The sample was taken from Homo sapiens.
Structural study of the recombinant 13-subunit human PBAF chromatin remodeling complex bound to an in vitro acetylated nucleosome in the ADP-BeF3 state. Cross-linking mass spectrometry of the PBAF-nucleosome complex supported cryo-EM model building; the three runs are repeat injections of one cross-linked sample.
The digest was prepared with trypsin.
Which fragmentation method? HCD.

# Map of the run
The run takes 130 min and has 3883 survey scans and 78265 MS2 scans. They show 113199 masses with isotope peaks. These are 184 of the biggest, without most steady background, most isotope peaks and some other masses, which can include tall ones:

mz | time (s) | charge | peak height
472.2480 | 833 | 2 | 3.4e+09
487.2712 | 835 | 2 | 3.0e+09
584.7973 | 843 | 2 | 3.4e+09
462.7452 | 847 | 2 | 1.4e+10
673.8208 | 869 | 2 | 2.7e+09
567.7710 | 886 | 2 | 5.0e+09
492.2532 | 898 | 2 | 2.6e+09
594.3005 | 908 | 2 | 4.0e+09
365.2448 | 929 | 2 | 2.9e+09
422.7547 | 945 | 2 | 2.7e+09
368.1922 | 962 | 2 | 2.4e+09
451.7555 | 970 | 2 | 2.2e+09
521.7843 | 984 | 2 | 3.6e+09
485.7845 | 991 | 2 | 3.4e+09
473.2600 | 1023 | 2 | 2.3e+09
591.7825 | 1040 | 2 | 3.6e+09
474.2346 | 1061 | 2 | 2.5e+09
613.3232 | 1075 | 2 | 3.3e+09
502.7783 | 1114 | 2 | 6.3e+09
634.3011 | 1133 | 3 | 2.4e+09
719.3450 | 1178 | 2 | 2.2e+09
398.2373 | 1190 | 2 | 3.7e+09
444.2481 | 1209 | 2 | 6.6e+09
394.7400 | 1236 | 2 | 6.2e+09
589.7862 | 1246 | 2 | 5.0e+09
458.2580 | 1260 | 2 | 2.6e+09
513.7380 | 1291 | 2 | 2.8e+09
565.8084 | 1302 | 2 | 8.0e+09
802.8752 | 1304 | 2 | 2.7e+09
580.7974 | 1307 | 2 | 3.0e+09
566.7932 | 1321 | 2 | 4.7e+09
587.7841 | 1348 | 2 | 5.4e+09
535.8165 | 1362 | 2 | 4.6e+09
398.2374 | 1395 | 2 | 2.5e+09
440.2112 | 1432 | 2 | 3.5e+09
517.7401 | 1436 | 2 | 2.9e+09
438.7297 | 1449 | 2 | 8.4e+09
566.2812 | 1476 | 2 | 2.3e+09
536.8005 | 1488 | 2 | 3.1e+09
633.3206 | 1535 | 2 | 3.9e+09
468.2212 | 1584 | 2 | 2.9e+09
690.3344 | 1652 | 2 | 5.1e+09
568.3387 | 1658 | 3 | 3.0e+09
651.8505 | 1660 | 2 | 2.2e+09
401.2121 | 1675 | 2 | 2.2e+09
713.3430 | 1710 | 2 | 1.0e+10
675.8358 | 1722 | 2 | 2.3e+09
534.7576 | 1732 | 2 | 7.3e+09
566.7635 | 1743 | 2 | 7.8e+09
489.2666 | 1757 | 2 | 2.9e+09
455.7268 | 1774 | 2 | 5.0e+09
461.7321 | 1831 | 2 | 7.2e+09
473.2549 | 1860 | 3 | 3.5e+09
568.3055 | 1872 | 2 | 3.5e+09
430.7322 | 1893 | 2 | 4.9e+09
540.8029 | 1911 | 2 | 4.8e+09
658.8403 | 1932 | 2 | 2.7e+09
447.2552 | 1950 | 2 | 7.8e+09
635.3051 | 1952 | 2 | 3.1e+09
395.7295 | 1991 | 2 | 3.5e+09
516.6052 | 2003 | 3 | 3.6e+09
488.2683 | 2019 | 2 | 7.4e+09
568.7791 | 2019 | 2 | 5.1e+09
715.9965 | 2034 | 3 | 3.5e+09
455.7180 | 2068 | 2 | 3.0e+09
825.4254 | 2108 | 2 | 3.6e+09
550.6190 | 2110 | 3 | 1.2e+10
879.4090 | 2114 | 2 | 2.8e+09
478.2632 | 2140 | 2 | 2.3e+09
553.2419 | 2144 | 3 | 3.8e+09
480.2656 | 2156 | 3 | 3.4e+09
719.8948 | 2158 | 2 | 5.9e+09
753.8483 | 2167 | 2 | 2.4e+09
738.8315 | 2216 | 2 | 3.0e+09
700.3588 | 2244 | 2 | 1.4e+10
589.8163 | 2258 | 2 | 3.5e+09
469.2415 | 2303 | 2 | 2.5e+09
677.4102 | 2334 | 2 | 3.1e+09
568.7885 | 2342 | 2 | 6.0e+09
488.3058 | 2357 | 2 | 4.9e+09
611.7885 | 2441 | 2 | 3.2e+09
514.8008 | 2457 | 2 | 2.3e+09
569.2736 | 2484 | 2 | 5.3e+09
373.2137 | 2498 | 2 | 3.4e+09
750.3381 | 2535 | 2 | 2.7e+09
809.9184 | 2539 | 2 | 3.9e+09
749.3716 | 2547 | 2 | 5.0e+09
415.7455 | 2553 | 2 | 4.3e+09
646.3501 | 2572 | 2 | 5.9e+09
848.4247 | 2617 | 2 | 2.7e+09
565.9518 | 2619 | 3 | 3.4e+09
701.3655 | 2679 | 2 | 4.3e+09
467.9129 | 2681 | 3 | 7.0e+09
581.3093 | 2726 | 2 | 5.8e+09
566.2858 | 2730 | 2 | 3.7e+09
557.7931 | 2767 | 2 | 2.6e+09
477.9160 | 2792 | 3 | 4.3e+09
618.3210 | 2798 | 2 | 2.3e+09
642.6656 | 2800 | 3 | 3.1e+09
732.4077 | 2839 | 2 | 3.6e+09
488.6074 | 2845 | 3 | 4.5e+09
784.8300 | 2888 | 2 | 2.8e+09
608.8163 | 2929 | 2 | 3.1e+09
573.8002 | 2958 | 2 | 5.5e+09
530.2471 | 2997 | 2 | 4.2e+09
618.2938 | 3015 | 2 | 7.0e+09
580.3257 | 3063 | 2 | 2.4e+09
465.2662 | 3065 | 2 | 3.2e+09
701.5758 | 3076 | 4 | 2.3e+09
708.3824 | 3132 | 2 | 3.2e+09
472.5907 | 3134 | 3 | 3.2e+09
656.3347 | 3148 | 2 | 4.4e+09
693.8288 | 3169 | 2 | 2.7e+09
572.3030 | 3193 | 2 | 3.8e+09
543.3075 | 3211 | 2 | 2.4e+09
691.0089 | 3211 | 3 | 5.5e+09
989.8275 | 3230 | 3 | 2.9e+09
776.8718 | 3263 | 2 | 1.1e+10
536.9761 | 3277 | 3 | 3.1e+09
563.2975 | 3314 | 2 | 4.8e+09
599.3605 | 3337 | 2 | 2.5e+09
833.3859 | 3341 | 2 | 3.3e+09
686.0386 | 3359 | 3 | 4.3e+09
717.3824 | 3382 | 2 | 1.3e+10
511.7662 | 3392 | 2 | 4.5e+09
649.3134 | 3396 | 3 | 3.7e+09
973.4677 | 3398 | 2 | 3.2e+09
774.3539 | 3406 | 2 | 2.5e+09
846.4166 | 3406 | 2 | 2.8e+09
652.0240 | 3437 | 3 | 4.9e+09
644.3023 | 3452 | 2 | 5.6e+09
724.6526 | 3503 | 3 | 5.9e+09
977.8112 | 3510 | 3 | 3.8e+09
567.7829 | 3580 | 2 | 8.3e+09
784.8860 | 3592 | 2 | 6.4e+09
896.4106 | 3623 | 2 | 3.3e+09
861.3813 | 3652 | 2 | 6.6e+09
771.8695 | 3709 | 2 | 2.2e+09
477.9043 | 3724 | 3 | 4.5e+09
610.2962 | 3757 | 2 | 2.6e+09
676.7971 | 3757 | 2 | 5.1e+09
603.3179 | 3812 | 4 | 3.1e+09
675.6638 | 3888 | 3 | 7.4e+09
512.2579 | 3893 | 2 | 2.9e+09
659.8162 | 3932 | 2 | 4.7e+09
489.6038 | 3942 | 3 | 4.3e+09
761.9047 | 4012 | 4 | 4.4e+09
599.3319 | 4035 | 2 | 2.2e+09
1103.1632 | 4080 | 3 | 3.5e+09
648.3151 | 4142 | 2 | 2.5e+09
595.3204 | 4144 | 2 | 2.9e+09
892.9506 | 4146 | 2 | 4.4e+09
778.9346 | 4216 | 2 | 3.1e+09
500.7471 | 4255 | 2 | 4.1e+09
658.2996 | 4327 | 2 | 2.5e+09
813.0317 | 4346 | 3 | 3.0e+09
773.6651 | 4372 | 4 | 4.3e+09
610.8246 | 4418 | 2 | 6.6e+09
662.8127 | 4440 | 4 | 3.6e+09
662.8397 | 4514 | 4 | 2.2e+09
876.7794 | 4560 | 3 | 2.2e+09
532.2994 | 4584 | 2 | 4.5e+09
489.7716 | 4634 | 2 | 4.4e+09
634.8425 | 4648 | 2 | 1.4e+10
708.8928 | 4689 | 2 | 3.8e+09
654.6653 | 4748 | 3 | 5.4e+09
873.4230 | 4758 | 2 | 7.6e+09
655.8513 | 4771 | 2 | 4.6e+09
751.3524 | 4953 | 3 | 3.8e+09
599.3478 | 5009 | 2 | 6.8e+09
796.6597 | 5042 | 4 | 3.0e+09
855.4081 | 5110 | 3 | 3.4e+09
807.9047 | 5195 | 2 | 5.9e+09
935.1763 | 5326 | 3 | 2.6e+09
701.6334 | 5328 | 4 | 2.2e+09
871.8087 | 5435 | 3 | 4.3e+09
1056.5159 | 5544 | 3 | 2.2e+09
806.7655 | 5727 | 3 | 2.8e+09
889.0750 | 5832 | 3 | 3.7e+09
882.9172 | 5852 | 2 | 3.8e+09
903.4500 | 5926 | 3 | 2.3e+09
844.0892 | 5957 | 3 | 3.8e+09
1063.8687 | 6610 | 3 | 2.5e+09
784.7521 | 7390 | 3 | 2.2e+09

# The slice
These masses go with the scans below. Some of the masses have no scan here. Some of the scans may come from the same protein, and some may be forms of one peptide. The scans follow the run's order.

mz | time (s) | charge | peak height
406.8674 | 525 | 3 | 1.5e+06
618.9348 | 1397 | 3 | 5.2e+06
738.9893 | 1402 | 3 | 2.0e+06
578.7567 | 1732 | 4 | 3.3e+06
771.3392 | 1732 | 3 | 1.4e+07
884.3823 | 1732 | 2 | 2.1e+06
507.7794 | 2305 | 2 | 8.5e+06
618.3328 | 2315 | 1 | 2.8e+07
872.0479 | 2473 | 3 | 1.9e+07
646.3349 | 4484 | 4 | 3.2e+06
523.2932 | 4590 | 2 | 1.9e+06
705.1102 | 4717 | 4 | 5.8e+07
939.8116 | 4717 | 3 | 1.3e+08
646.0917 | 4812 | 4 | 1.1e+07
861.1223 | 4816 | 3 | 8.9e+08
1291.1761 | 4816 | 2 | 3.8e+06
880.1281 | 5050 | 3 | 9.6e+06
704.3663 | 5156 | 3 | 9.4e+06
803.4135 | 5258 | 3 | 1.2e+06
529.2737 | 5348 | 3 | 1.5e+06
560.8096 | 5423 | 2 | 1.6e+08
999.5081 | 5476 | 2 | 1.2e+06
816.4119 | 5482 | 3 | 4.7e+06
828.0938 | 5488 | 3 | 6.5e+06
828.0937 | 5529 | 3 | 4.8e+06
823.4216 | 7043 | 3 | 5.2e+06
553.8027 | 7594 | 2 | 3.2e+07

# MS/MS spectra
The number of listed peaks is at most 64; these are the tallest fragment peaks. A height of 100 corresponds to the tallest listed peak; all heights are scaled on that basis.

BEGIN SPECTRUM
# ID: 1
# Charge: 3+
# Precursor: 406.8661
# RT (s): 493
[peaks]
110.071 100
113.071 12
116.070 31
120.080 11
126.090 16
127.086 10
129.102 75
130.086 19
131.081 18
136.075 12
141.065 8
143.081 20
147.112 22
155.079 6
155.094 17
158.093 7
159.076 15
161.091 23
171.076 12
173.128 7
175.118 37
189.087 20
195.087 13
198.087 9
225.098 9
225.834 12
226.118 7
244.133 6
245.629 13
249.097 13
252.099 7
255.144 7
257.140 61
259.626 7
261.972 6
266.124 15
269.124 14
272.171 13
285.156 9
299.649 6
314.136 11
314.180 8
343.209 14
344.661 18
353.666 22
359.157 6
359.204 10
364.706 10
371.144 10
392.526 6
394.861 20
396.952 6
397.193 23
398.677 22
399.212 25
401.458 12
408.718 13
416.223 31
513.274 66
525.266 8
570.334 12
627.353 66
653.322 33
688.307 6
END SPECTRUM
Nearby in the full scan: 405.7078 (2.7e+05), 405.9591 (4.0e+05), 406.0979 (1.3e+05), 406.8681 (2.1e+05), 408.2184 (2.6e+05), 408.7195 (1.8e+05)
Peptide: GHHSVSTPGPSR
Estimated probability: 0.90
Alternative assignments: n/a
Source protein: Protein polybromo-1 (PBRM1, Q86U86)
What each peak is: y1 at 175.118, y3 at 359.204, y4 at 416.223, y5 at 513.274, y5^2 at 257.140, b2 at 195.087, b5^2 at 259.626, b7^2 at 353.666, y1-17 at 158.093, b3-18 at 314.136, b7-18 at 688.307, b7-18^2 at 344.661, imm. H at 110.071

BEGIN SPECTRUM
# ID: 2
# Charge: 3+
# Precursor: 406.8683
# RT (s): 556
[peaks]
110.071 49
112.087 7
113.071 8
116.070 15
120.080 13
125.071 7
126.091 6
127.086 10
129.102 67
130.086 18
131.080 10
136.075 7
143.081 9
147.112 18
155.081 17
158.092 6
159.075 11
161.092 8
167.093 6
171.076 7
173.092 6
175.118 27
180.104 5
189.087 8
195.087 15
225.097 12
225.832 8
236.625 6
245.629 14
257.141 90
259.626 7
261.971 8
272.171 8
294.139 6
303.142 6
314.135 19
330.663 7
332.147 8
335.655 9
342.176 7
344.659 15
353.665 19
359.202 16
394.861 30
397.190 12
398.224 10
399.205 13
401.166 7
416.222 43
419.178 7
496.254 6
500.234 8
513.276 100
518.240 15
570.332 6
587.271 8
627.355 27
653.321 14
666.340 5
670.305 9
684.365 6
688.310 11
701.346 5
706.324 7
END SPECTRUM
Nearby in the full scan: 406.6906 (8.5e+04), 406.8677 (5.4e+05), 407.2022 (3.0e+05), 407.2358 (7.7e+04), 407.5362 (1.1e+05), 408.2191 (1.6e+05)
The same precursor as scan 1. Shared peaks include scan 1's b2, b5^2, b7^2, y1, y3, y4, y5 and y5^2.
Peptide: GHHSVSTPGPSR
Estimated probability: 0.99
Alternative assignments: n/a
Source protein: Protein polybromo-1 (PBRM1, Q86U86)
What each peak is: y1 at 175.118, y3 at 359.202, y3^2 at 180.104, y4 at 416.222, y5 at 513.276, y5^2 at 257.141, b2 at 195.087, b3 at 332.147, b4 at 419.178, b5 at 518.240, b5^2 at 259.626, b6^2 at 303.142, b7 at 706.324, b7^2 at 353.665, y1-17 at 158.092, y3-17 at 342.176, y5-17 at 496.254, b3-18 at 314.135, b4-18 at 401.166, b5-18 at 500.234, b6-18 at 587.271, b6-18^2 at 294.139, b7-18 at 688.310, b7-18^2 at 344.659, a2 at 167.093, internal PG-28 at 127.086, internal PG at 155.081, internal ST-28 at 161.092, internal ST-18 at 171.076, internal ST at 189.087, internal HS at 225.097, imm. H at 110.071, imm. R-17 at 112.087

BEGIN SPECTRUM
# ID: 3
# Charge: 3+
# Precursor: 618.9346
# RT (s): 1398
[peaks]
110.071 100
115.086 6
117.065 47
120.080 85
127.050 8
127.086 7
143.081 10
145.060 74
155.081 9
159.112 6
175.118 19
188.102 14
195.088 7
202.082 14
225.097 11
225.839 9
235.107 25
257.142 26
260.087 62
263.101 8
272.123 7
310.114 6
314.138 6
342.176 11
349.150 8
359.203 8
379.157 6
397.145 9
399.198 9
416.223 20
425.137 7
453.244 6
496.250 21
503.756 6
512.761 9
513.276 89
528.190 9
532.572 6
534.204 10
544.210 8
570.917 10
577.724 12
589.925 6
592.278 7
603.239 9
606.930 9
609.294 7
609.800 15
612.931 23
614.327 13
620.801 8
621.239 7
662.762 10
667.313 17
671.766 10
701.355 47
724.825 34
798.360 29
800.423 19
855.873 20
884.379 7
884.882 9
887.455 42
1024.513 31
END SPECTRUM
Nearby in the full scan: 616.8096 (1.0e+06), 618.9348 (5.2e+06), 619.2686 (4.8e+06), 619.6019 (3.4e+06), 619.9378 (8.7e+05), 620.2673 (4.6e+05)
Relative to scan 2, the neutral mass is about 636.20 Da heavier. Recurring here: that scan's y1, y3, y4, y5 and y5^2. Moved by the same mass, divided by the ion's charge: that scan's b5^2 to 577.724 (b11^2 here), b6^2 to 621.239 (b12^2 here), b7^2 to 671.766 (b13^2 here).
Peptide: SGDFDDGHHSVSTPGPSR
Estimated probability: 0.99
Alternative assignments: n/a
Source protein: Protein polybromo-1 (PBRM1, Q86U86)
What each peak is: y1 at 175.118, y3 at 359.203, y4 at 416.223, y5 at 513.276, y5^2 at 257.142, y6 at 614.327, y7 at 701.355, y8 at 800.423, y9 at 887.455, y10 at 1024.513, y10^2 at 512.761, y12^2 at 609.800, y13^2 at 667.313, y14^2 at 724.825, y15^2 at 798.360, y15^3 at 532.572, y16^2 at 855.873, y16^3 at 570.917, y17^2 at 884.379, y17^3 at 589.925, b2 at 145.060, b3 at 260.087, b10^2 at 528.190, b11^2 at 577.724, b12^2 at 621.239, b13^2 at 671.766, y3-17 at 342.176, y4-17 at 399.198, y5-17 at 496.250, y10-18^2 at 503.756, b2-18 at 127.050, b13-18^2 at 662.762, a2 at 117.065, precursor-18^3 at 612.931, internal PG-28 at 127.086, internal PG at 155.081, internal GH at 195.088, internal HS at 225.097, internal DF-28 at 235.107, internal DF at 263.101, internal DGH at 310.114, internal DDGH at 425.137, imm. H at 110.071, imm. F at 120.080, y17^2 13C at 884.882

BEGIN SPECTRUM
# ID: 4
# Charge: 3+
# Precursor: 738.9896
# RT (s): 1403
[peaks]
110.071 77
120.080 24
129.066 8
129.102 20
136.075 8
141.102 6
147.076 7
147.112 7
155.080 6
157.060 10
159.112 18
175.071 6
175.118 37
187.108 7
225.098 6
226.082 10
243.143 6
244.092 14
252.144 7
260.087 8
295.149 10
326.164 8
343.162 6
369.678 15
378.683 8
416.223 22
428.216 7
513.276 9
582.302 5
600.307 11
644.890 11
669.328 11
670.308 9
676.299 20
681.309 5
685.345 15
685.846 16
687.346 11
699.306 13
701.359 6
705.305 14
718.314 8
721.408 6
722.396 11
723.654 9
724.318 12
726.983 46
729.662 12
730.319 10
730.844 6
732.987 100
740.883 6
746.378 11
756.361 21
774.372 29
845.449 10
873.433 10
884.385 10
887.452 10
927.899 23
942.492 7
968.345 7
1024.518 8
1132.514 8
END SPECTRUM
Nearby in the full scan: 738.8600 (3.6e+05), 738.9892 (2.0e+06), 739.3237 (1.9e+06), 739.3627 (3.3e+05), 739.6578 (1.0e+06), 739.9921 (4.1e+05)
Relative to scan 3, the neutral mass is about 360.16 Da heavier. Shared peaks include that scan's y1, y4, y5, y7, y9, y10 and y17^2.
Peptide: SSSVSGDFDDGHHSVSTPGPSR
Estimated probability: 0.90
Alternative assignments: n/a
Source protein: Protein polybromo-1 (PBRM1, Q86U86)
What each peak is: y1 at 175.118, y4 at 416.223, y5 at 513.276, y7 at 701.359, y9 at 887.452, y10 at 1024.518, y17^2 at 884.385, y18^2 at 927.899, b2 at 175.071, b2-18 at 157.060, b3-18 at 244.092, b4-18 at 343.162, a2 at 147.076, precursor-18^3 at 732.987, internal PG at 155.080, internal SV-28 at 159.112, internal SV at 187.108, internal HS at 225.098, internal SGD at 260.087, imm. H at 110.071, imm. F at 120.080

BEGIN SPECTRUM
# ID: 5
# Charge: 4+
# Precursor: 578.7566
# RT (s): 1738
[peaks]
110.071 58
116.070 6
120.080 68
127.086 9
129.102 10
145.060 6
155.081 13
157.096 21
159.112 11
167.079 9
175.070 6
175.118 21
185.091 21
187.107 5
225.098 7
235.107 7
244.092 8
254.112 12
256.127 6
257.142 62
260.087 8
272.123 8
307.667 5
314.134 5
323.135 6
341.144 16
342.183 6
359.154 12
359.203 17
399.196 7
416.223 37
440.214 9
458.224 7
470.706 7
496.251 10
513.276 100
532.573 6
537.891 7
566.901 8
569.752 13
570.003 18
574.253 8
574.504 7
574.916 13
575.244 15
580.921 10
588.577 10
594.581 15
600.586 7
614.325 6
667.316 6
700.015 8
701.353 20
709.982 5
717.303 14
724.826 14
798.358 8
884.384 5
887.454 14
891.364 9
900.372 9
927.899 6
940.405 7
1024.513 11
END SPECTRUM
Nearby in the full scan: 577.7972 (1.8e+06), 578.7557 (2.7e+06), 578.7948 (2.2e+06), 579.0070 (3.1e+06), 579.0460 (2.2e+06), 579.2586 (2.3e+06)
Against scan 4, this peptide measures about 97.05 Da heavier. Shared peaks include that scan's y1, y4, y5, y7, y9, y10, y17^2 and y18^2. Moved by the same mass: scan 4's b2 to 272.123 (b3 here).
Peptide: PSSSVSGDFDDGHHSVSTPGPSR
Estimated probability: 0.99
Alternative assignments: n/a
Source protein: Protein polybromo-1 (PBRM1, Q86U86)
What each peak is: y1 at 175.118, y3 at 359.203, y4 at 416.223, y5 at 513.276, y5^2 at 257.142, y6 at 614.325, y6^2 at 307.667, y7 at 701.353, y9 at 887.454, y10 at 1024.513, y13^2 at 667.316, y14^2 at 724.826, y15^2 at 798.358, y15^3 at 532.573, y17^2 at 884.384, y18^2 at 927.899, y21^3 at 709.982, b2 at 185.091, b3 at 272.123, b4 at 359.154, b5 at 458.224, b8 at 717.303, b16^3 at 537.891, b17^3 at 566.901, b18^2 at 900.372, b18^3 at 600.586, y4-17 at 399.196, y5-17 at 496.251, b2-18 at 167.079, b3-18 at 254.112, b4-18 at 341.144, b5-18 at 440.214, b18-18^2 at 891.364, a2 at 157.096, precursor-18^4 at 574.253, precursor-17^4 at 574.504, internal PG-28 at 127.086, internal SG at 145.060, internal PG at 155.081, internal SV-28 at 159.112, internal SS at 175.070, internal SV at 187.107, internal HS at 225.098, internal TPG at 256.127, internal SGD at 260.087, imm. H at 110.071, imm. F at 120.080

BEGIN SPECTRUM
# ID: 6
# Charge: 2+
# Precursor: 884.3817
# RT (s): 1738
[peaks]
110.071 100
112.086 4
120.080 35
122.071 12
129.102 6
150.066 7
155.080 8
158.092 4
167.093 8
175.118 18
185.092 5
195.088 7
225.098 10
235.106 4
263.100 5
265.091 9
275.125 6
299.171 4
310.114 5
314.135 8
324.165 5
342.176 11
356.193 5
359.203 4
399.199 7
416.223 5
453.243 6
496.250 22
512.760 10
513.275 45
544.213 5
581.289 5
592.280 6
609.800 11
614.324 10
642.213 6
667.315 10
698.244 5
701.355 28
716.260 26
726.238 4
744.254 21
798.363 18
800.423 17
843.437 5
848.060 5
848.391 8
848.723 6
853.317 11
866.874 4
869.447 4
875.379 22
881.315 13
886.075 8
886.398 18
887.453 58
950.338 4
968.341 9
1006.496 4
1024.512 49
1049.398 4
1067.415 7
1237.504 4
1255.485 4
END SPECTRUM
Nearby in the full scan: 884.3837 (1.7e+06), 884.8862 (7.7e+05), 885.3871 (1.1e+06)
Relative to scan 3, this peptide measures about 87.03 Da lighter. The peaks in common include scan 3's y7, y8, y9, y10, y10^2, y12^2, y13^2 and y15^2.
Peptide: GDFDDGHHSVSTPGPSR
Estimated probability: 0.99
Alternative assignments: n/a
Source protein: Protein polybromo-1 (PBRM1, Q86U86)
What each peak is: y1 at 175.118, y3 at 359.203, y4 at 416.223, y5 at 513.275, y6 at 614.324, y7 at 701.355, y8 at 800.423, y9 at 887.453, y10 at 1024.512, y10^2 at 512.760, y11^2 at 581.289, y12^2 at 609.800, y13^2 at 667.315, y15^2 at 798.363, b7 at 744.254, b8 at 881.315, b9 at 968.341, b10 at 1067.415, b12 at 1255.485, y1-17 at 158.092, y3-17 at 342.176, y4-17 at 399.199, y5-17 at 496.250, y9-18 at 869.447, y10-18 at 1006.496, b7-18 at 726.238, b9-18 at 950.338, b10-18 at 1049.398, a7 at 716.260, a8 at 853.317, precursor-18^2 at 875.379, internal PG at 155.080, internal GH-28 at 167.093, internal PS at 185.092, internal GH at 195.088, internal HS at 225.098, internal DF-28 at 235.106, internal DF at 263.100, internal HH at 275.125, internal DGH at 310.114, internal HSV at 324.165, imm. H at 110.071, imm. R-17 at 112.086, imm. F at 120.080

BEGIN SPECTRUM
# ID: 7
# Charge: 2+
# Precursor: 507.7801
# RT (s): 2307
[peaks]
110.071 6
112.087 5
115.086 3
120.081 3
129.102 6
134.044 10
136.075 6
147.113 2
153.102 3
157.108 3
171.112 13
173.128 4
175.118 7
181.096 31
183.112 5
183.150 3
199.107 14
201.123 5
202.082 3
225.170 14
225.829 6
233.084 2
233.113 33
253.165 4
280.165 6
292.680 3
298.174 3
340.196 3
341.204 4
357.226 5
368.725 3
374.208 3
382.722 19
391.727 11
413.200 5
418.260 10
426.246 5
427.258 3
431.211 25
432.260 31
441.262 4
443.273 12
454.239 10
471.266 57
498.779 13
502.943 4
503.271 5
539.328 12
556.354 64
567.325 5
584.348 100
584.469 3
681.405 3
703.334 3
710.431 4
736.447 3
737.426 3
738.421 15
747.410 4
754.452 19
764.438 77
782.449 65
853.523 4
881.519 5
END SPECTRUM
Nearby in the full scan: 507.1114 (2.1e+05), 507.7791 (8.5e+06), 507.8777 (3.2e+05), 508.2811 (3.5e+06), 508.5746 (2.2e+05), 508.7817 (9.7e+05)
Peptide: RLSNLPTVD
Estimated probability: 0.99
Alternative assignments: n/a
Source protein: Protein polybromo-1 (PBRM1, Q86U86)
What each peak is: y1 at 134.044, y2 at 233.113, y4 at 431.211, b3 at 357.226, b4 at 471.266, b5 at 584.348, b5^2 at 292.680, b6 at 681.405, b6^2 at 341.204, b7 at 782.449, b7^2 at 391.727, b8 at 881.519, b8^2 at 441.262, y4-18 at 413.200, b2-17 at 253.165, b3-17 at 340.196, b4-17 at 454.239, b5-17 at 567.325, b7-18 at 764.438, b7-18^2 at 382.722, b8-18^2 at 432.260, a4 at 443.273, a5 at 556.354, a7 at 754.452, a8 at 853.523, precursor-18^2 at 498.779, internal PT-28 at 171.112, internal LS-28 at 173.128, internal PT-18 at 181.096, internal LS-18 at 183.112, internal PT at 199.107, internal LS at 201.123, internal SN at 202.082, internal PTV-18 at 280.165, internal PTV at 298.174, imm. R-17 at 112.087

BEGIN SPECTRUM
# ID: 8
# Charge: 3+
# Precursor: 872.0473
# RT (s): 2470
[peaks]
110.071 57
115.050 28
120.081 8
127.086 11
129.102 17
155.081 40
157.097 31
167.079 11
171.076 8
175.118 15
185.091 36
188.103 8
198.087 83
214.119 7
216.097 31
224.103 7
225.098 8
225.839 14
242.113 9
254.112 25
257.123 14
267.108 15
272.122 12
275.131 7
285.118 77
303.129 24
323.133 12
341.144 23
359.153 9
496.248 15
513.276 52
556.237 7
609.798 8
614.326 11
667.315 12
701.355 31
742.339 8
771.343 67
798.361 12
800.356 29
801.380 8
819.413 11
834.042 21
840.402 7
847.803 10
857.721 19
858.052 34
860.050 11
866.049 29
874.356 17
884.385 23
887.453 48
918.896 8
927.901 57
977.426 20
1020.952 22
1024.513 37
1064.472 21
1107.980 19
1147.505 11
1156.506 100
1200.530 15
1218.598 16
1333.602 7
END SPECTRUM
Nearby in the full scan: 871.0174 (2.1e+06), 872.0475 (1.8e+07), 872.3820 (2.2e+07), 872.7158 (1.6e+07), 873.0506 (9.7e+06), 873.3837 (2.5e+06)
Compared with scan 5, the neutral mass is about 302.12 Da heavier. Shared peaks include that scan's y6, y7, y9, y10, y13^2, y15^2, y17^2 and y18^2.
Peptide: (+43.01)-ATSPSSSVSGDFDDGHHSVSTPGPSR
Estimated probability: 0.90
Alternative assignments: n/a
Source protein: Protein polybromo-1 (PBRM1, Q86U86)
What each peak is: y1 at 175.118, y5 at 513.276, y6 at 614.326, y7 at 701.355, y9 at 887.453, y10 at 1024.513, y12 at 1218.598, y12^2 at 609.798, y13^2 at 667.315, y15^2 at 798.361, y17^2 at 884.385, y18^2 at 927.901, y19^2 at 977.426, y20^2 at 1020.952, y21^2 at 1064.472, y22^2 at 1107.980, y23^2 at 1156.506, y23^3 at 771.343, y24^3 at 800.356, b1 at 115.050, b2 at 216.097, b3 at 303.129, y5-17 at 496.248, y18-18^2 at 918.896, y23-18^2 at 1147.505, b2-18 at 198.087, b3-18 at 285.118, b6-18 at 556.237, b8-18 at 742.339, a2 at 188.103, a3 at 275.131, precursor-18^3 at 866.049, internal PG-28 at 127.086, internal PG at 155.081, internal SP-28 at 157.097, internal SP-18 at 167.079, internal SP at 185.091, internal GPS-18 at 224.103, internal HS at 225.098, internal GPS at 242.113, internal SPS-18 at 254.112, internal SPS at 272.122, internal SPSS at 359.153, imm. H at 110.071, imm. F at 120.081

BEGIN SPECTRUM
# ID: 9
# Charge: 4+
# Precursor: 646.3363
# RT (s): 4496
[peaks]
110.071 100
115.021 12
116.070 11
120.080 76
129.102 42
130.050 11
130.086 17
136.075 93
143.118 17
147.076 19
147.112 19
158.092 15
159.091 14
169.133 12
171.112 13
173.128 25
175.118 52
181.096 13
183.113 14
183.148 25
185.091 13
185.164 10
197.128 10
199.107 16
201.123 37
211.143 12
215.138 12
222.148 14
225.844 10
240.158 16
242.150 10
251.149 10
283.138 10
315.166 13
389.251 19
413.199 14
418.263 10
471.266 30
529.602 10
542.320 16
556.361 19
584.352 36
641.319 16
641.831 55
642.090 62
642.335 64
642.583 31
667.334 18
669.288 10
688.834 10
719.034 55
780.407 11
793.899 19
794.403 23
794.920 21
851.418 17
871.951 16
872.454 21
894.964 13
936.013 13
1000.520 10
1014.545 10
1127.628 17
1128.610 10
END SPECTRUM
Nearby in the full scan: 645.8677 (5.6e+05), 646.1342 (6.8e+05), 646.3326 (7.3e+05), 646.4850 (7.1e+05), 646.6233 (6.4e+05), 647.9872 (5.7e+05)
Peptide: RLSNLPTVDPIAVC(+57.02)HELYN(+0.98)TIR
Estimated probability: 0.80
Alternative assignments: n/a
Source protein: Protein polybromo-1 (PBRM1, Q86U86), if the peptide is right
What each peak is: y1 at 175.118, y3 at 389.251, y5 at 667.334, y11^2 at 688.834, y13^2 at 793.899, y13^3 at 529.602, y14^2 at 851.418, b4 at 471.266, b5 at 584.352, y1-17 at 158.092, precursor-18^4 at 641.831, precursor-17^4 at 642.090, internal LSN at 315.166, internal PTVD at 413.199, imm. H at 110.071, imm. Y at 136.075, precursor-17^4 13C at 642.335, precursor-17^4 13C2 at 642.583, y13^2 13C at 794.403

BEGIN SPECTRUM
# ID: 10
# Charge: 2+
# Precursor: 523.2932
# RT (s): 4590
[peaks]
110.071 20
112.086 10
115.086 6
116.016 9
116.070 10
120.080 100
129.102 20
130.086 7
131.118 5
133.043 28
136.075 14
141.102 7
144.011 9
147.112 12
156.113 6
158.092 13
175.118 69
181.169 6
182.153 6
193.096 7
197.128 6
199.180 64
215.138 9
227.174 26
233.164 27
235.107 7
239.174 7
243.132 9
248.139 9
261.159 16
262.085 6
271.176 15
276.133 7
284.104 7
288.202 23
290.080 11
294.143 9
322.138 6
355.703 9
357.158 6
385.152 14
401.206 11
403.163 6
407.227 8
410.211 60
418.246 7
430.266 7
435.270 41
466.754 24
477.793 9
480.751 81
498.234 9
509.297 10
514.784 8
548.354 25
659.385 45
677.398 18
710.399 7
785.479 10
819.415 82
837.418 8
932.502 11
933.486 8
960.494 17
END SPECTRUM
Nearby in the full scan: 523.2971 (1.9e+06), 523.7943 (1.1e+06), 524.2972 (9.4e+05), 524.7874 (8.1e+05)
Peptide: LLC(+57.02)E(-18.01)LFIR
Estimated probability: 0.90
Alternative assignments: n/a
Source protein: Protein polybromo-1 (PBRM1, Q86U86)
What each peak is: y1 at 175.118, y2 at 288.202, y3 at 435.270, y4 at 548.354, y5 at 659.385, y6 at 819.415, y6^2 at 410.211, y7 at 932.502, y7^2 at 466.754, b2 at 227.174, b4 at 498.234, y1-17 at 158.092, y2-17 at 271.176, y3-17 at 418.246, y6-18^2 at 401.206, a2 at 199.180, precursor-17^2 at 514.784, internal LF-28 at 233.164, internal LF at 261.159, internal LC(+57.02)E(-18.01) at 385.152, imm. R-17 at 112.086, imm. F at 120.080, imm. C(cam) at 133.043

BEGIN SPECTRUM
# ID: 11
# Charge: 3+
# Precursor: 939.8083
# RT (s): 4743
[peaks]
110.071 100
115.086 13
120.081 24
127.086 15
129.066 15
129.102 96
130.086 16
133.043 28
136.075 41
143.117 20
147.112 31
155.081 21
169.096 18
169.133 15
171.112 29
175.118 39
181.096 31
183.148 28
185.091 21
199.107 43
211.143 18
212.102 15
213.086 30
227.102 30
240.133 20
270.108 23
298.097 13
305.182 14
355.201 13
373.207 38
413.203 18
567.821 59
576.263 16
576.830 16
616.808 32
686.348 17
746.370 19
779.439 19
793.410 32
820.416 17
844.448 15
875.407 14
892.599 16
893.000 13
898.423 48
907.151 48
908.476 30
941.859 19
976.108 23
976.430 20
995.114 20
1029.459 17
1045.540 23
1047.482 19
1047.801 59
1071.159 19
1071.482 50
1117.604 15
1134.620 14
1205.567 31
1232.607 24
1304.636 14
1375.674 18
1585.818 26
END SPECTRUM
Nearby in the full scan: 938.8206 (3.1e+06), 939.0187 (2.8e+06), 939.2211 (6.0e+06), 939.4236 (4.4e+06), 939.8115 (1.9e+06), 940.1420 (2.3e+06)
Peptide: RRLS(+79.97)NLPTVDPIAVC(+57.02)HELYNTIR
Estimated probability: 0.95
Alternative assignments: n/a
Source protein: Protein polybromo-1 (PBRM1, Q86U86)
What each peak is: y1 at 175.118, y6 at 779.439, y7 at 908.476, y8 at 1045.540, y9 at 1205.567, y10 at 1304.636, y11 at 1375.674, y13 at 1585.818, y13^2 at 793.410, b6 at 820.416, b10 at 1232.607, b10^2 at 616.808, b4-17 at 576.263, b5-98^2 at 305.182, b10-98^2 at 567.821, precursor-98^3 at 907.151, internal PTVD at 413.203, imm. H at 110.071, imm. C(cam) at 133.043, imm. Y at 136.075

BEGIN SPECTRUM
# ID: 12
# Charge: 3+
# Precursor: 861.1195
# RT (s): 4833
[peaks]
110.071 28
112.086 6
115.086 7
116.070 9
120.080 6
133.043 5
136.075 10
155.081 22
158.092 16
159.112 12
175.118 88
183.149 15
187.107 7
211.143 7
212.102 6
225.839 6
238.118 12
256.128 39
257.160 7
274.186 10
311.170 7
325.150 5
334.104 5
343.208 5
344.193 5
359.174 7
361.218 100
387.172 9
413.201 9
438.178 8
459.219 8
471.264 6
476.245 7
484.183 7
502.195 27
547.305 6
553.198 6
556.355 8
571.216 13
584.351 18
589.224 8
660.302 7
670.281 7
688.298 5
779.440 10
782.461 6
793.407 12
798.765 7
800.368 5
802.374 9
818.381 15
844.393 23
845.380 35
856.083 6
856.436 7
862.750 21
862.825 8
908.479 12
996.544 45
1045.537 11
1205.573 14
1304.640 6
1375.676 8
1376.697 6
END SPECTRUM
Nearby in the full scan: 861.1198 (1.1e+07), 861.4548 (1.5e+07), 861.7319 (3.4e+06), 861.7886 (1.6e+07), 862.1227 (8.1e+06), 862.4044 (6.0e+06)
Compared with scan 11, this peptide measures about 236.07 Da lighter. Recurring here: that scan's y1, y6, y7, y8, y9, y10, y11 and y13^2. Moved by the same mass: that scan's b6 to 584.351 (b5 here), b10 to 996.544 (b9 here).
Peptide: RLSNLPTVDPIAVC(+57.02)HELYNTIR
Estimated probability: 0.99
Alternative assignments: n/a
Source protein: Protein polybromo-1 (PBRM1, Q86U86)
What each peak is: y1 at 175.118, y6 at 779.440, y7 at 908.479, y8 at 1045.537, y9 at 1205.573, y10 at 1304.640, y11 at 1375.676, y13^2 at 793.407, b4 at 471.264, b5 at 584.351, b9 at 996.544, b10^2 at 547.305, y1-17 at 158.092, a5 at 556.355, internal PTVD at 413.201, imm. H at 110.071, imm. R-17 at 112.086, imm. C(cam) at 133.043, imm. Y at 136.075

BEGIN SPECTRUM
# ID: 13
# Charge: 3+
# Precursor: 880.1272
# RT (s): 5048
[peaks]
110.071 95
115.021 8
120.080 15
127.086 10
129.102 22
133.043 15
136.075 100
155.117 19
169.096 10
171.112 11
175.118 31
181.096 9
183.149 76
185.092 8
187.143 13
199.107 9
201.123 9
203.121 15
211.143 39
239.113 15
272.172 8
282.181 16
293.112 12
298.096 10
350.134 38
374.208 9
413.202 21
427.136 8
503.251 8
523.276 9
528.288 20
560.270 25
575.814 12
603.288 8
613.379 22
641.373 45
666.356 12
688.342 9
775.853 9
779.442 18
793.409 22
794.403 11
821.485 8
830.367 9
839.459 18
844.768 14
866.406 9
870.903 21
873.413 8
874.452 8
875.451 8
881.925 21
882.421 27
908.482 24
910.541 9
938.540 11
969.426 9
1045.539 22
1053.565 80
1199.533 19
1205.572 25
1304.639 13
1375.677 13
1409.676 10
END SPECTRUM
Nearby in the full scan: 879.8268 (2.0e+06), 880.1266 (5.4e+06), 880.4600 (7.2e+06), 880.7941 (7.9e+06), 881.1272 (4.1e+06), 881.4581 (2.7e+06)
Against scan 12, this peptide measures about 57.02 Da heavier. Recurring here: that scan's y1, y6, y7, y8, y9, y10, y11 and y13^2. Moved by the same mass, divided by the ion's charge: that scan's b4 to 528.288, b5 to 641.373, b9 to 1053.565, b10^2 to 575.814.
Peptide: (+57.02)-RLSNLPTVDPIAVC(+57.02)HELYNTIR
Estimated probability: 0.70
Alternative assignments: n/a
Source protein: Protein polybromo-1 (PBRM1, Q86U86), if the peptide is right
What each peak is: y1 at 175.118, y5 at 666.356, y6 at 779.442, y7 at 908.482, y8 at 1045.539, y8^2 at 523.276, y9 at 1205.572, y9^2 at 603.288, y10 at 1304.639, y11 at 1375.677, y11^2 at 688.342, y13^2 at 793.409, b4 at 528.288, b5 at 641.373, b8 at 938.540, b9 at 1053.565, b10^2 at 575.814, a5 at 613.379, a8 at 910.541, precursor-17^3 at 874.452, internal AV at 171.112, internal PT-18 at 181.096, internal LP-28 at 183.149, internal PT at 199.107, internal LS at 201.123, internal LP at 211.143, internal PIA at 282.181, internal C(+57.02)H at 298.096, internal PTVD at 413.202, internal C(+57.02)HE at 427.136, imm. H at 110.071, imm. C(cam) at 133.043, imm. Y at 136.075

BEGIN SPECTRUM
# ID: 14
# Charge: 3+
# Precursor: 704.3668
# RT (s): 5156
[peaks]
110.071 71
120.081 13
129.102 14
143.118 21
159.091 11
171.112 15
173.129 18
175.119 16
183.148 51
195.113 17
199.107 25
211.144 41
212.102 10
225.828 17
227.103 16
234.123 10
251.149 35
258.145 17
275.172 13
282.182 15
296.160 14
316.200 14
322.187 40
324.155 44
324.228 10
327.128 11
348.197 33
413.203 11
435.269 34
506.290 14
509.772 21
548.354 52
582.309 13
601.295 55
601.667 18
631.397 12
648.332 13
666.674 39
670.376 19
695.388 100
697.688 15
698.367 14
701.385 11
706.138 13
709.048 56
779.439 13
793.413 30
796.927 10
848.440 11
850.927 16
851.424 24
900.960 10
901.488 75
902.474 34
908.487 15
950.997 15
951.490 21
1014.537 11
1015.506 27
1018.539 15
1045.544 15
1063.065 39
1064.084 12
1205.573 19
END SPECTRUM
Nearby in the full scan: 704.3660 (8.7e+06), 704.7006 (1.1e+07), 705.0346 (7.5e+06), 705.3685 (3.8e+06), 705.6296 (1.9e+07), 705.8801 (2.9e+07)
Compared with scan 12, the neutral mass is about 470.26 Da lighter. The peaks in common include scan 12's y1, y6, y7, y8, y9 and y13^2.
Peptide: LPTVDPIAVC(+57.02)HELYNTIR
Estimated probability: 0.90
Alternative assignments: n/a
Source protein: Protein polybromo-1 (PBRM1, Q86U86)
What each peak is: y1 at 175.119, y6 at 779.439, y7 at 908.487, y8 at 1045.544, y9 at 1205.573, y13^2 at 793.413, y14^2 at 850.927, y16^2 at 950.997, y17^3 at 666.674, b2 at 211.144, a2 at 183.148, precursor-18^3 at 698.367, internal PIA at 282.182, internal PTVD at 413.203, imm. H at 110.071, y14^2 13C at 851.424

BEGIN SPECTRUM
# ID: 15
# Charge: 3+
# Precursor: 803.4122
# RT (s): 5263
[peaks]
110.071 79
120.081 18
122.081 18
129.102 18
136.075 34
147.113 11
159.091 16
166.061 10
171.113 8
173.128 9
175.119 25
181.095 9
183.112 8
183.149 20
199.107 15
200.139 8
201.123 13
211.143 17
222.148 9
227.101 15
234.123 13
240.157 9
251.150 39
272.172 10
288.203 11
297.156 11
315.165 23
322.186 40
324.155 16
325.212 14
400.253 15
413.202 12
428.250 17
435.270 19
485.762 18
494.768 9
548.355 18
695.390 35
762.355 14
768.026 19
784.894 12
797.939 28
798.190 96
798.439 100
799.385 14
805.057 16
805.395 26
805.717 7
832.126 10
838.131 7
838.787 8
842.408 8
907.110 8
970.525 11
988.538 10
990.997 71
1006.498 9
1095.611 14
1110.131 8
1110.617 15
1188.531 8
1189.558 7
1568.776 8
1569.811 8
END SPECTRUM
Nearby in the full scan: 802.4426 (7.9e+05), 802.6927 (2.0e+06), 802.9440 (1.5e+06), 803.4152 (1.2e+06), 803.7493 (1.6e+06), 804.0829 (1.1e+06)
Peptide: LSNLPTVDPIAVC(+57.02)HELYN(-17.03)TIR
Estimated probability: 0.35
Alternative assignments: n/a
Source protein: Protein polybromo-1 (PBRM1, Q86U86), if the peptide is right
What each peak is: y1 at 175.119, y2 at 288.203, y9 at 1188.531, y13 at 1568.776, y13^2 at 784.894, y14^2 at 842.408, y17^2 at 990.997, b2 at 201.123, b3 at 315.165, b4 at 428.250, b2-18 at 183.112, b3-18 at 297.156, a2 at 173.128, a4 at 400.253, internal PTVD at 413.202, imm. H at 110.071, imm. Y at 136.075

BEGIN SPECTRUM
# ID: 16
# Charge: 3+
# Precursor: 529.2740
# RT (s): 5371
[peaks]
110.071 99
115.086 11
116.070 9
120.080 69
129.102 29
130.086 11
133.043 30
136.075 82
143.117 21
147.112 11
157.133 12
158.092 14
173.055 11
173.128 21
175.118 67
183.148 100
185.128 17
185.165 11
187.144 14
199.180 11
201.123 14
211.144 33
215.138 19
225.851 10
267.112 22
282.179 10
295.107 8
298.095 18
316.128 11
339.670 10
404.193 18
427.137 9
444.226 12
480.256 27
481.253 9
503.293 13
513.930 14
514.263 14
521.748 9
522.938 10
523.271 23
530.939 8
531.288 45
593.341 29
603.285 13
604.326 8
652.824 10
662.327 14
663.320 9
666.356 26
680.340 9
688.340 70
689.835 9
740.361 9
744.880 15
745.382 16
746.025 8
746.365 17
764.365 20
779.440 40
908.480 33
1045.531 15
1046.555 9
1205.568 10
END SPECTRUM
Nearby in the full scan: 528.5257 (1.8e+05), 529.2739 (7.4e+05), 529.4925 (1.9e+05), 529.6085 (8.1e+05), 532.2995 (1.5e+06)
Compared with scan 14, the neutral mass is about 525.28 Da lighter. The peaks in common include that scan's y1, y6, y7, y8 and y9.
Peptide: PIAVC(+57.02)HELYNTIR
Estimated probability: 0.99
Alternative assignments: n/a
Source protein: Protein polybromo-1 (PBRM1, Q86U86)
What each peak is: y1 at 175.118, y4 at 503.293, y5 at 666.356, y6 at 779.440, y7 at 908.480, y8 at 1045.531, y8^2 at 523.271, y9 at 1205.568, y9^2 at 603.285, y10^2 at 652.824, y11^2 at 688.340, y12^2 at 744.880, b2 at 211.144, b3 at 282.179, b6^2 at 339.670, b7^2 at 404.193, y1-17 at 158.092, y8-18^2 at 514.263, a2 at 183.148, internal IA-28 at 157.133, internal IA at 185.128, internal TI-28 at 187.144, internal TI at 215.138, internal C(+57.02)H at 298.095, internal C(+57.02)HE at 427.137, internal IAVC(+57.02) at 444.226, imm. H at 110.071, imm. C(cam) at 133.043, imm. Y at 136.075, y12^2 13C at 745.382

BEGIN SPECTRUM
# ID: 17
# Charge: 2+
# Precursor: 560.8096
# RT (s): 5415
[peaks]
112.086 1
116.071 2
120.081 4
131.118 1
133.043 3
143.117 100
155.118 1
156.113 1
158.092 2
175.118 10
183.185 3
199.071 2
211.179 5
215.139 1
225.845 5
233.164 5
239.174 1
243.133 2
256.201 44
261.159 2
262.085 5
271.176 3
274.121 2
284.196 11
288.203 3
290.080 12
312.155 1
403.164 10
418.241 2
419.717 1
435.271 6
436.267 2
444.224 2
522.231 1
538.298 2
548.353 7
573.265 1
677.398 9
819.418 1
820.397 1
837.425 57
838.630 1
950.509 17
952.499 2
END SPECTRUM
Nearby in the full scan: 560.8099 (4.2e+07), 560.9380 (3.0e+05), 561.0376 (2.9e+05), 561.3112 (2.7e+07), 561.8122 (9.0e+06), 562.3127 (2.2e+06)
Against scan 10, the neutral mass is about 75.03 Da heavier. Shared peaks include scan 10's y1, y2, y3 and y4. Shifted by that mass: scan 10's b4 to 573.265.
Peptide: (+57.02)-LLC(+57.02)ELFIR
Estimated probability: 0.85
Alternative assignments: n/a
Source protein: Protein polybromo-1 (PBRM1, Q86U86)
What each peak is: y1 at 175.118, y2 at 288.203, y3 at 435.271, y4 at 548.353, y5 at 677.398, y6 at 837.425, y7 at 950.509, b2 at 284.196, b3 at 444.224, b4 at 573.265, y1-17 at 158.092, y2-17 at 271.176, y3-17 at 418.241, y6-18 at 819.418, y6-17 at 820.397, a1 at 143.117, a2 at 256.201, internal EL-28 at 215.139, internal LF-28 at 233.164, internal EL at 243.133, internal LF at 261.159, internal C(+57.02)E-28 at 262.085, internal LC(+57.02) at 274.121, internal C(+57.02)E at 290.080, internal LC(+57.02)E at 403.164, imm. R-17 at 112.086, imm. F at 120.081, imm. C(cam) at 133.043

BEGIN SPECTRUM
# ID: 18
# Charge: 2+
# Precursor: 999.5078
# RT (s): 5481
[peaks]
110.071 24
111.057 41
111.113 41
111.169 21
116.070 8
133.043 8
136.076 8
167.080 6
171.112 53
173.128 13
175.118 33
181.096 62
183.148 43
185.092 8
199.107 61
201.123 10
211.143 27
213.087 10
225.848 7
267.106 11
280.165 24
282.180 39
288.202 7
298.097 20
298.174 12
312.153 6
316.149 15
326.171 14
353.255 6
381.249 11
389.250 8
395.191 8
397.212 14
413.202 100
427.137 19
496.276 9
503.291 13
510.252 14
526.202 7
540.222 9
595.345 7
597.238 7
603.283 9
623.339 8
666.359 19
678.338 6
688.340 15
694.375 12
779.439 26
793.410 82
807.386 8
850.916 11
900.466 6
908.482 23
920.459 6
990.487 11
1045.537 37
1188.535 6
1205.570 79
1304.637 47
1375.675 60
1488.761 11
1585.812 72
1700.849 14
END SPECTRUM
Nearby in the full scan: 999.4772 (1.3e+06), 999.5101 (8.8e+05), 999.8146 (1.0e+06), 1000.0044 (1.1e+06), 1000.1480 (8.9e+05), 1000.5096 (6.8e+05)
Compared with scan 14, the neutral mass is about 113.08 Da lighter. The peaks in common include that scan's y1, y6, y7, y8, y9, y13^2 and y14^2.
Peptide: PTVDPIAVC(+57.02)HELYNTIR
Estimated probability: 0.99
Alternative assignments: n/a
Source protein: Protein polybromo-1 (PBRM1, Q86U86)
What each peak is: y1 at 175.118, y2 at 288.202, y3 at 389.250, y4 at 503.291, y5 at 666.359, y6 at 779.439, y7 at 908.482, y8 at 1045.537, y9 at 1205.570, y9^2 at 603.283, y10 at 1304.637, y11 at 1375.675, y11^2 at 688.340, y12 at 1488.761, y13 at 1585.812, y13^2 at 793.410, y14 at 1700.849, y14^2 at 850.916, y15^2 at 900.466, b2 at 199.107, b3 at 298.174, b4 at 413.202, b5 at 510.252, b6 at 623.339, b7 at 694.375, y9-17 at 1188.535, b2-18 at 181.096, b3-18 at 280.165, b4-18 at 395.191, a2 at 171.112, a6 at 595.345, internal TV-28 at 173.128, internal PI-28 at 183.148, internal DP-28 at 185.092, internal TV at 201.123, internal PI at 211.143, internal DP at 213.087, internal HE at 267.106, internal PIA at 282.180, internal C(+57.02)H at 298.097, internal VDP at 312.153, internal TVD at 316.149, internal DPI at 326.171, internal PIAV at 381.249, internal C(+57.02)HE at 427.137, internal C(+57.02)HEL at 540.222, internal PIAVC(+57.02)H at 678.338, imm. H at 110.071, imm. C(cam) at 133.043, imm. Y at 136.076

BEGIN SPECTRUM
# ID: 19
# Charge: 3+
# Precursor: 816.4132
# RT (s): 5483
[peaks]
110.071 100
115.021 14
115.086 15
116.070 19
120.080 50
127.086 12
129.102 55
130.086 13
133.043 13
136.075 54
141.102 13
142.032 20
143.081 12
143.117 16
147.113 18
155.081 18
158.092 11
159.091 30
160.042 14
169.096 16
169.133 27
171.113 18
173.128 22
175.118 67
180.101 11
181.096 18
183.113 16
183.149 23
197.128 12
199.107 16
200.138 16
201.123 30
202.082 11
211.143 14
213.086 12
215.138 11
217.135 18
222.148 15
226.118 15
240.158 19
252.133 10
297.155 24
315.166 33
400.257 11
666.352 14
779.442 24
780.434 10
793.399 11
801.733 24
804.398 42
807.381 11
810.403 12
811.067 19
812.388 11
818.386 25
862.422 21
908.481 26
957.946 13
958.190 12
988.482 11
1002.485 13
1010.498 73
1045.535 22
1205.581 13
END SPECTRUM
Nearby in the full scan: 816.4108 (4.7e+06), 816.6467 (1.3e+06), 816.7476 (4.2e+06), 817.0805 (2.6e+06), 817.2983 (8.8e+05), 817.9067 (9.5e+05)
Against scan 12, this peptide measures about 134.12 Da lighter. Shared peaks include scan 12's y1, y6, y7, y8, y9 and y13^2. Shifted by that mass: scan 12's b9 to 862.422 (b8 here).
Peptide: LSNLPTVDPIAVC(+57.02)HELYNTIR, carrying a sodium ion in place of a proton (+21.982 Da) at an undetermined site
Estimated probability: 0.90
Alternative assignments: n/a
Source protein: Protein polybromo-1 (PBRM1, Q86U86)
What each peak is: y1 at 175.118, y5 at 666.352, y6 at 779.442, y7 at 908.481, y8 at 1045.535, y9 at 1205.581, y13^2 at 793.399, y17^2 at 1010.498, b2 at 201.123, b3 at 315.166, b8 at 862.422, y1-17 at 158.092, b2-18 at 183.113, b3-18 at 297.155, a2 at 173.128, precursor-18^3 at 810.403, internal AV-28 at 143.117, internal AV at 171.113, internal PT-18 at 181.096, internal LP-28 at 183.149, internal TI-18 at 197.128, internal PT at 199.107, internal SN at 202.082, internal LP at 211.143, internal TI at 215.138, imm. H at 110.071, imm. C(cam) at 133.043, imm. Y at 136.075

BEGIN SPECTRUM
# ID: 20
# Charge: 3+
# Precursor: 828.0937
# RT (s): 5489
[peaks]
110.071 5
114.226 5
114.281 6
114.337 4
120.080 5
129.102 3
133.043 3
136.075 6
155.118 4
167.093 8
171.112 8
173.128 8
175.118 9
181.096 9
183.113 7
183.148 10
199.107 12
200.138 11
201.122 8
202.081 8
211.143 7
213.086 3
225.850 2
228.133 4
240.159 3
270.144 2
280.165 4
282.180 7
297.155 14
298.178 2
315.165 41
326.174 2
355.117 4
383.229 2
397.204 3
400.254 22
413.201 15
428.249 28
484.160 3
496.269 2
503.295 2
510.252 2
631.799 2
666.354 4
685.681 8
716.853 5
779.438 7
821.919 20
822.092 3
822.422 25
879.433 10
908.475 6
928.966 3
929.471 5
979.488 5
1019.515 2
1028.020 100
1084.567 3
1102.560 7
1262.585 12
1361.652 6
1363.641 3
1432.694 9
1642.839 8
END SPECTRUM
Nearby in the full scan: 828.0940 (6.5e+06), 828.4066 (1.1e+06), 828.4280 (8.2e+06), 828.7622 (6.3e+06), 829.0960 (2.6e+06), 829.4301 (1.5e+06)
Compared with scan 19, the neutral mass is about 35.04 Da heavier. Shared peaks include that scan's b2, b3, y1, y5, y6 and y7. Moved by the same mass, divided by the ion's charge: scan 19's y17^2 to 1028.020.
Peptide: LSNLPTVDPIAVC(+57.02)H(+57.02)ELYNTIR
Estimated probability: 0.90
Alternative assignments: n/a
Source protein: Protein polybromo-1 (PBRM1, Q86U86)
What each peak is: y1 at 175.118, y4 at 503.295, y5 at 666.354, y6 at 779.438, y7 at 908.475, y8 at 1102.560, y9 at 1262.585, y9^2 at 631.799, y10 at 1361.652, y11 at 1432.694, y11^2 at 716.853, y13 at 1642.839, y13^2 at 821.919, y14^2 at 879.433, y15^2 at 928.966, y16^2 at 979.488, y17^2 at 1028.020, y18^2 at 1084.567, b2 at 201.122, b3 at 315.165, b4 at 428.249, b2-18 at 183.113, b3-18 at 297.155, a2 at 173.128, a4 at 400.254, precursor-18^3 at 822.092, precursor-17^3 at 822.422, internal AV at 171.112, internal PT-18 at 181.096, internal LP-28 at 183.148, internal PT at 199.107, internal NL-28 at 200.138, internal SN at 202.081, internal LP at 211.143, internal DP at 213.086, internal NL at 228.133, internal PIA at 282.180, internal C(+57.02)H(+57.02) at 355.117, internal DPIA at 397.204, internal PTVD at 413.201, internal C(+57.02)H(+57.02)E at 484.160, internal PTVDP at 510.252, imm. H at 110.071, imm. C(cam) at 133.043, imm. Y at 136.075, y15^2 13C at 929.471

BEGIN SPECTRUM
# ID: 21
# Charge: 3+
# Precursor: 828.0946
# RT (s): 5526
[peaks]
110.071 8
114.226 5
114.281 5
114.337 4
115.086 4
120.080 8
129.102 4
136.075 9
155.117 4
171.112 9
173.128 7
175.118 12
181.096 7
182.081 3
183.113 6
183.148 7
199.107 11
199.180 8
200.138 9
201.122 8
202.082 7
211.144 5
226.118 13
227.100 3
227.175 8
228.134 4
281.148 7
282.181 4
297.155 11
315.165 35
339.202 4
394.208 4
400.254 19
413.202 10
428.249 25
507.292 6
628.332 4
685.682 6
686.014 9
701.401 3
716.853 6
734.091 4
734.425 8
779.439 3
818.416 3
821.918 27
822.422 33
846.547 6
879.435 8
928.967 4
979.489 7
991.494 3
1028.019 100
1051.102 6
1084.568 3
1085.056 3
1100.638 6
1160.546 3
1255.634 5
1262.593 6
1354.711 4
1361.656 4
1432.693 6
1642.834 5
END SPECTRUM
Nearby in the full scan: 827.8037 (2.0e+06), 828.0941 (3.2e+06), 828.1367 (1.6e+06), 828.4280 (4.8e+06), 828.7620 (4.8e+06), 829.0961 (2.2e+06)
The same precursor as scan 20. Shared peaks include scan 20's y11^2, y13, y13^2, y14^2, y15^2, y16^2, y17^2 and y18^2.
Peptide: LSNLPTVDPIAVC(+57.02)H(+57.02)ELYNTIR
Estimated probability: 0.55
Alternative assignments: LSNLPTVDPIAVC(+57.02)HE(+57.02)LYNTIR (0.20)
Source protein: Protein polybromo-1 (PBRM1, Q86U86), if the peptide is right
What each peak is under the best match: y1 at 175.118, y6 at 779.439, y9 at 1262.593, y10 at 1361.656, y11 at 1432.693, y11^2 at 716.853, y13 at 1642.834, y13^2 at 821.918, y14^2 at 879.435, y15^2 at 928.967, y16^2 at 979.489, y17^2 at 1028.019, y18^2 at 1084.568, b2 at 201.122, b3 at 315.165, b4 at 428.249, b2-18 at 183.113, b3-18 at 297.155, b5-18 at 507.292, a2 at 173.128, a4 at 400.254, precursor-17^3 at 822.422, internal AV at 171.112, internal PT-18 at 181.096, internal LP-28 at 183.148, internal PT at 199.107, internal NL-28 at 200.138, internal SN at 202.082, internal LP at 211.144, internal NL at 228.134, internal PIA at 282.181, internal PTVD at 413.202, imm. H at 110.071, imm. Y at 136.075

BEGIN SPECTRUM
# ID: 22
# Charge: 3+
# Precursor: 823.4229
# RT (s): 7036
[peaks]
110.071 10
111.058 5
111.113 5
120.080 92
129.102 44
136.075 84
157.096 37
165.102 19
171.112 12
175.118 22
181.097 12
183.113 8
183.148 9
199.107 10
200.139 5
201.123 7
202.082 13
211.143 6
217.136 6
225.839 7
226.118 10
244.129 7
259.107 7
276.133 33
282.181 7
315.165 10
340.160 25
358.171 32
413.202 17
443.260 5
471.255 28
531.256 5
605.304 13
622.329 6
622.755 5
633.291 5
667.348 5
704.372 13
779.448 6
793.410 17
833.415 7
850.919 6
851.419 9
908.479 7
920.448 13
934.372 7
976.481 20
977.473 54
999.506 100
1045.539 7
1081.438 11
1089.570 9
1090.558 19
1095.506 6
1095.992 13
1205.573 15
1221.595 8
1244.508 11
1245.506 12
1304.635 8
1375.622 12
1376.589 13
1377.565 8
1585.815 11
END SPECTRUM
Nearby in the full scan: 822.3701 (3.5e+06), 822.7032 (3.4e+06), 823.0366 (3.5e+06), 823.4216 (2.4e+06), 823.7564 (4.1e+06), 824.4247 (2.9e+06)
Relative to scan 20, this peptide measures about 14.01 Da lighter. Recurring here: scan 20's y1, y6 and y7.
Peptide: (+43.01)-LSNLPTVDPIAVC(+57.02)HELYNTIR
Estimated probability: 0.90
Alternative assignments: n/a
Source protein: Protein polybromo-1 (PBRM1, Q86U86)
What each peak is: y1 at 175.118, y6 at 779.448, y7 at 908.479, y8 at 1045.539, y9 at 1205.573, y10 at 1304.635, y13 at 1585.815, y13^2 at 793.410, y14^2 at 850.919, y17^2 at 999.506, y18^3 at 704.372, b1 at 157.096, b2 at 244.129, b3 at 358.171, b4 at 471.255, b2-18 at 226.118, b3-18 at 340.160, a1 at 129.102, a4 at 443.260, internal AV at 171.112, internal PT-18 at 181.097, internal TV-18 at 183.113, internal LP-28 at 183.148, internal PT at 199.107, internal TV at 201.123, internal SN at 202.082, internal LP at 211.143, internal PIA at 282.181, internal SNL at 315.165, internal PTVD at 413.202, imm. H at 110.071, imm. Y at 136.075, y14^2 13C at 851.419

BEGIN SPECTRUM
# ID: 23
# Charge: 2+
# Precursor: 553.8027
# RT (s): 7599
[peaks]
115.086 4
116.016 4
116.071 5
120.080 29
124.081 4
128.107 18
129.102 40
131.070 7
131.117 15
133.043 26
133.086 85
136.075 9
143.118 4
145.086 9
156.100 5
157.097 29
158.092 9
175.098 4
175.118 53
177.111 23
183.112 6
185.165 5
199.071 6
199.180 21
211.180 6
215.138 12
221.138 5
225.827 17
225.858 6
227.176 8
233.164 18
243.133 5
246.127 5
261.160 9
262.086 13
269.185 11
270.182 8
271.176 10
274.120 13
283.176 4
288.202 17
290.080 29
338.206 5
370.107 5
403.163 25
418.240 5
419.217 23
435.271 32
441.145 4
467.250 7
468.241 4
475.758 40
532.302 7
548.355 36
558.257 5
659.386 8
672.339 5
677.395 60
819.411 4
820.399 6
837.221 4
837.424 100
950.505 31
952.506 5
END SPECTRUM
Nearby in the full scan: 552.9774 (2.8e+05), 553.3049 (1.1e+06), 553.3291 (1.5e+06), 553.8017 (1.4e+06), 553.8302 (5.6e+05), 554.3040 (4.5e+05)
Against scan 17, the neutral mass is about 14.01 Da lighter. Recurring here: scan 17's y1, y2, y3, y4, y5, y6 and y7. Moved by the same mass: that scan's b2 to 270.182.
Peptide: (+43.01)-LLC(+57.02)ELFIR
Estimated probability: 0.90
Alternative assignments: n/a
Source protein: Protein polybromo-1 (PBRM1, Q86U86)
What each peak is: y1 at 175.118, y2 at 288.202, y3 at 435.271, y4 at 548.355, y5 at 677.395, y6 at 837.424, y6^2 at 419.217, y7 at 950.505, y7^2 at 475.758, b1 at 157.097, b2 at 270.182, b5 at 672.339, b6 at 819.411, y1-17 at 158.092, y2-17 at 271.176, y3-17 at 418.240, y5-18 at 659.386, y6-17 at 820.399, y7-17^2 at 467.250, a1 at 129.102, internal EL-28 at 215.138, internal LF-28 at 233.164, internal EL at 243.133, internal LC(+57.02)-28 at 246.127, internal LF at 261.160, internal C(+57.02)E-28 at 262.086, internal LC(+57.02) at 274.120, internal C(+57.02)E at 290.080, internal LC(+57.02)E at 403.163, imm. F at 120.080, imm. C(cam) at 133.043

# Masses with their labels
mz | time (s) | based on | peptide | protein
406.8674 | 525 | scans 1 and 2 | GHHSVSTPGPSR | PBRM1
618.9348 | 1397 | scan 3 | SGDFDDGHHSVSTPGPSR | PBRM1
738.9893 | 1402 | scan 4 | SSSVSGDFDDGHHSVSTPGPSR | PBRM1
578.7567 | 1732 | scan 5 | PSSSVSGDFDDGHHSVSTPGPSR | PBRM1
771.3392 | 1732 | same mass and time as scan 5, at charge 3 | PSSSVSGDFDDGHHSVSTPGPSR | PBRM1
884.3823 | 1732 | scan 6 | GDFDDGHHSVSTPGPSR | PBRM1
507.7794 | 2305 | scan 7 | RLSNLPTVD | PBRM1
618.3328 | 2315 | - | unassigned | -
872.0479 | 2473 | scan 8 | (+43.01)-ATSPSSSVSGDFDDGHHSVSTPGPSR | PBRM1
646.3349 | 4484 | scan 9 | RLSNLPTVDPIAVC(+57.02)HELYN(+0.98)TIR (uncertain) | PBRM1, if the peptide is right
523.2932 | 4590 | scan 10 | LLC(+57.02)E(-18.01)LFIR | PBRM1
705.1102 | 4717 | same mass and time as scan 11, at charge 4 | RRLS(+79.97)NLPTVDPIAVC(+57.02)HELYNTIR | PBRM1
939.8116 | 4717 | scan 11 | RRLS(+79.97)NLPTVDPIAVC(+57.02)HELYNTIR | PBRM1
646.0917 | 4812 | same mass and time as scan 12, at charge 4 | RLSNLPTVDPIAVC(+57.02)HELYNTIR | PBRM1
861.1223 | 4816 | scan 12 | RLSNLPTVDPIAVC(+57.02)HELYNTIR | PBRM1
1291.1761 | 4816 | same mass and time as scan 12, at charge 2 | RLSNLPTVDPIAVC(+57.02)HELYNTIR | PBRM1
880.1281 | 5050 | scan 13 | (+57.02)-RLSNLPTVDPIAVC(+57.02)HELYNTIR (uncertain) | PBRM1, if the peptide is right
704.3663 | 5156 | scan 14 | LPTVDPIAVC(+57.02)HELYNTIR | PBRM1
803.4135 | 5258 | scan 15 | LSNLPTVDPIAVC(+57.02)HELYN(-17.03)TIR (only a guess) | PBRM1, if the peptide is right
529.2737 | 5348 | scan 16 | PIAVC(+57.02)HELYNTIR | PBRM1
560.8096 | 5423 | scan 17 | (+57.02)-LLC(+57.02)ELFIR | PBRM1
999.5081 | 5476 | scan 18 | PTVDPIAVC(+57.02)HELYNTIR | PBRM1
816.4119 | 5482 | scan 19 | LSNLPTVDPIAVC(+57.02)HELYNTIR and a sodium ion in place of a proton (+21.982 Da), position not fixed by the fragments | PBRM1
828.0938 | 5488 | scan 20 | LSNLPTVDPIAVC(+57.02)H(+57.02)ELYNTIR | PBRM1
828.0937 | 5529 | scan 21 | LSNLPTVDPIAVC(+57.02)H(+57.02)ELYNTIR (uncertain) | PBRM1, if the peptide is right
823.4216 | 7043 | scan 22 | (+43.01)-LSNLPTVDPIAVC(+57.02)HELYNTIR | PBRM1
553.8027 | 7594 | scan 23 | (+43.01)-LLC(+57.02)ELFIR | PBRM1

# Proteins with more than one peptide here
- Scans 1, 2, 3, 4, 5, 6, 7, 8, 10, 11, 12, 14, 16, 17, 18, 19, 20, 22 and 23: 14 peptides of Protein polybromo-1 (PBRM1, Q86U86). These scans cover residues 8-33, 36-58 and 67-74 of its 1689 residues. Scans 9, 13, 15 and 21 may belong here too.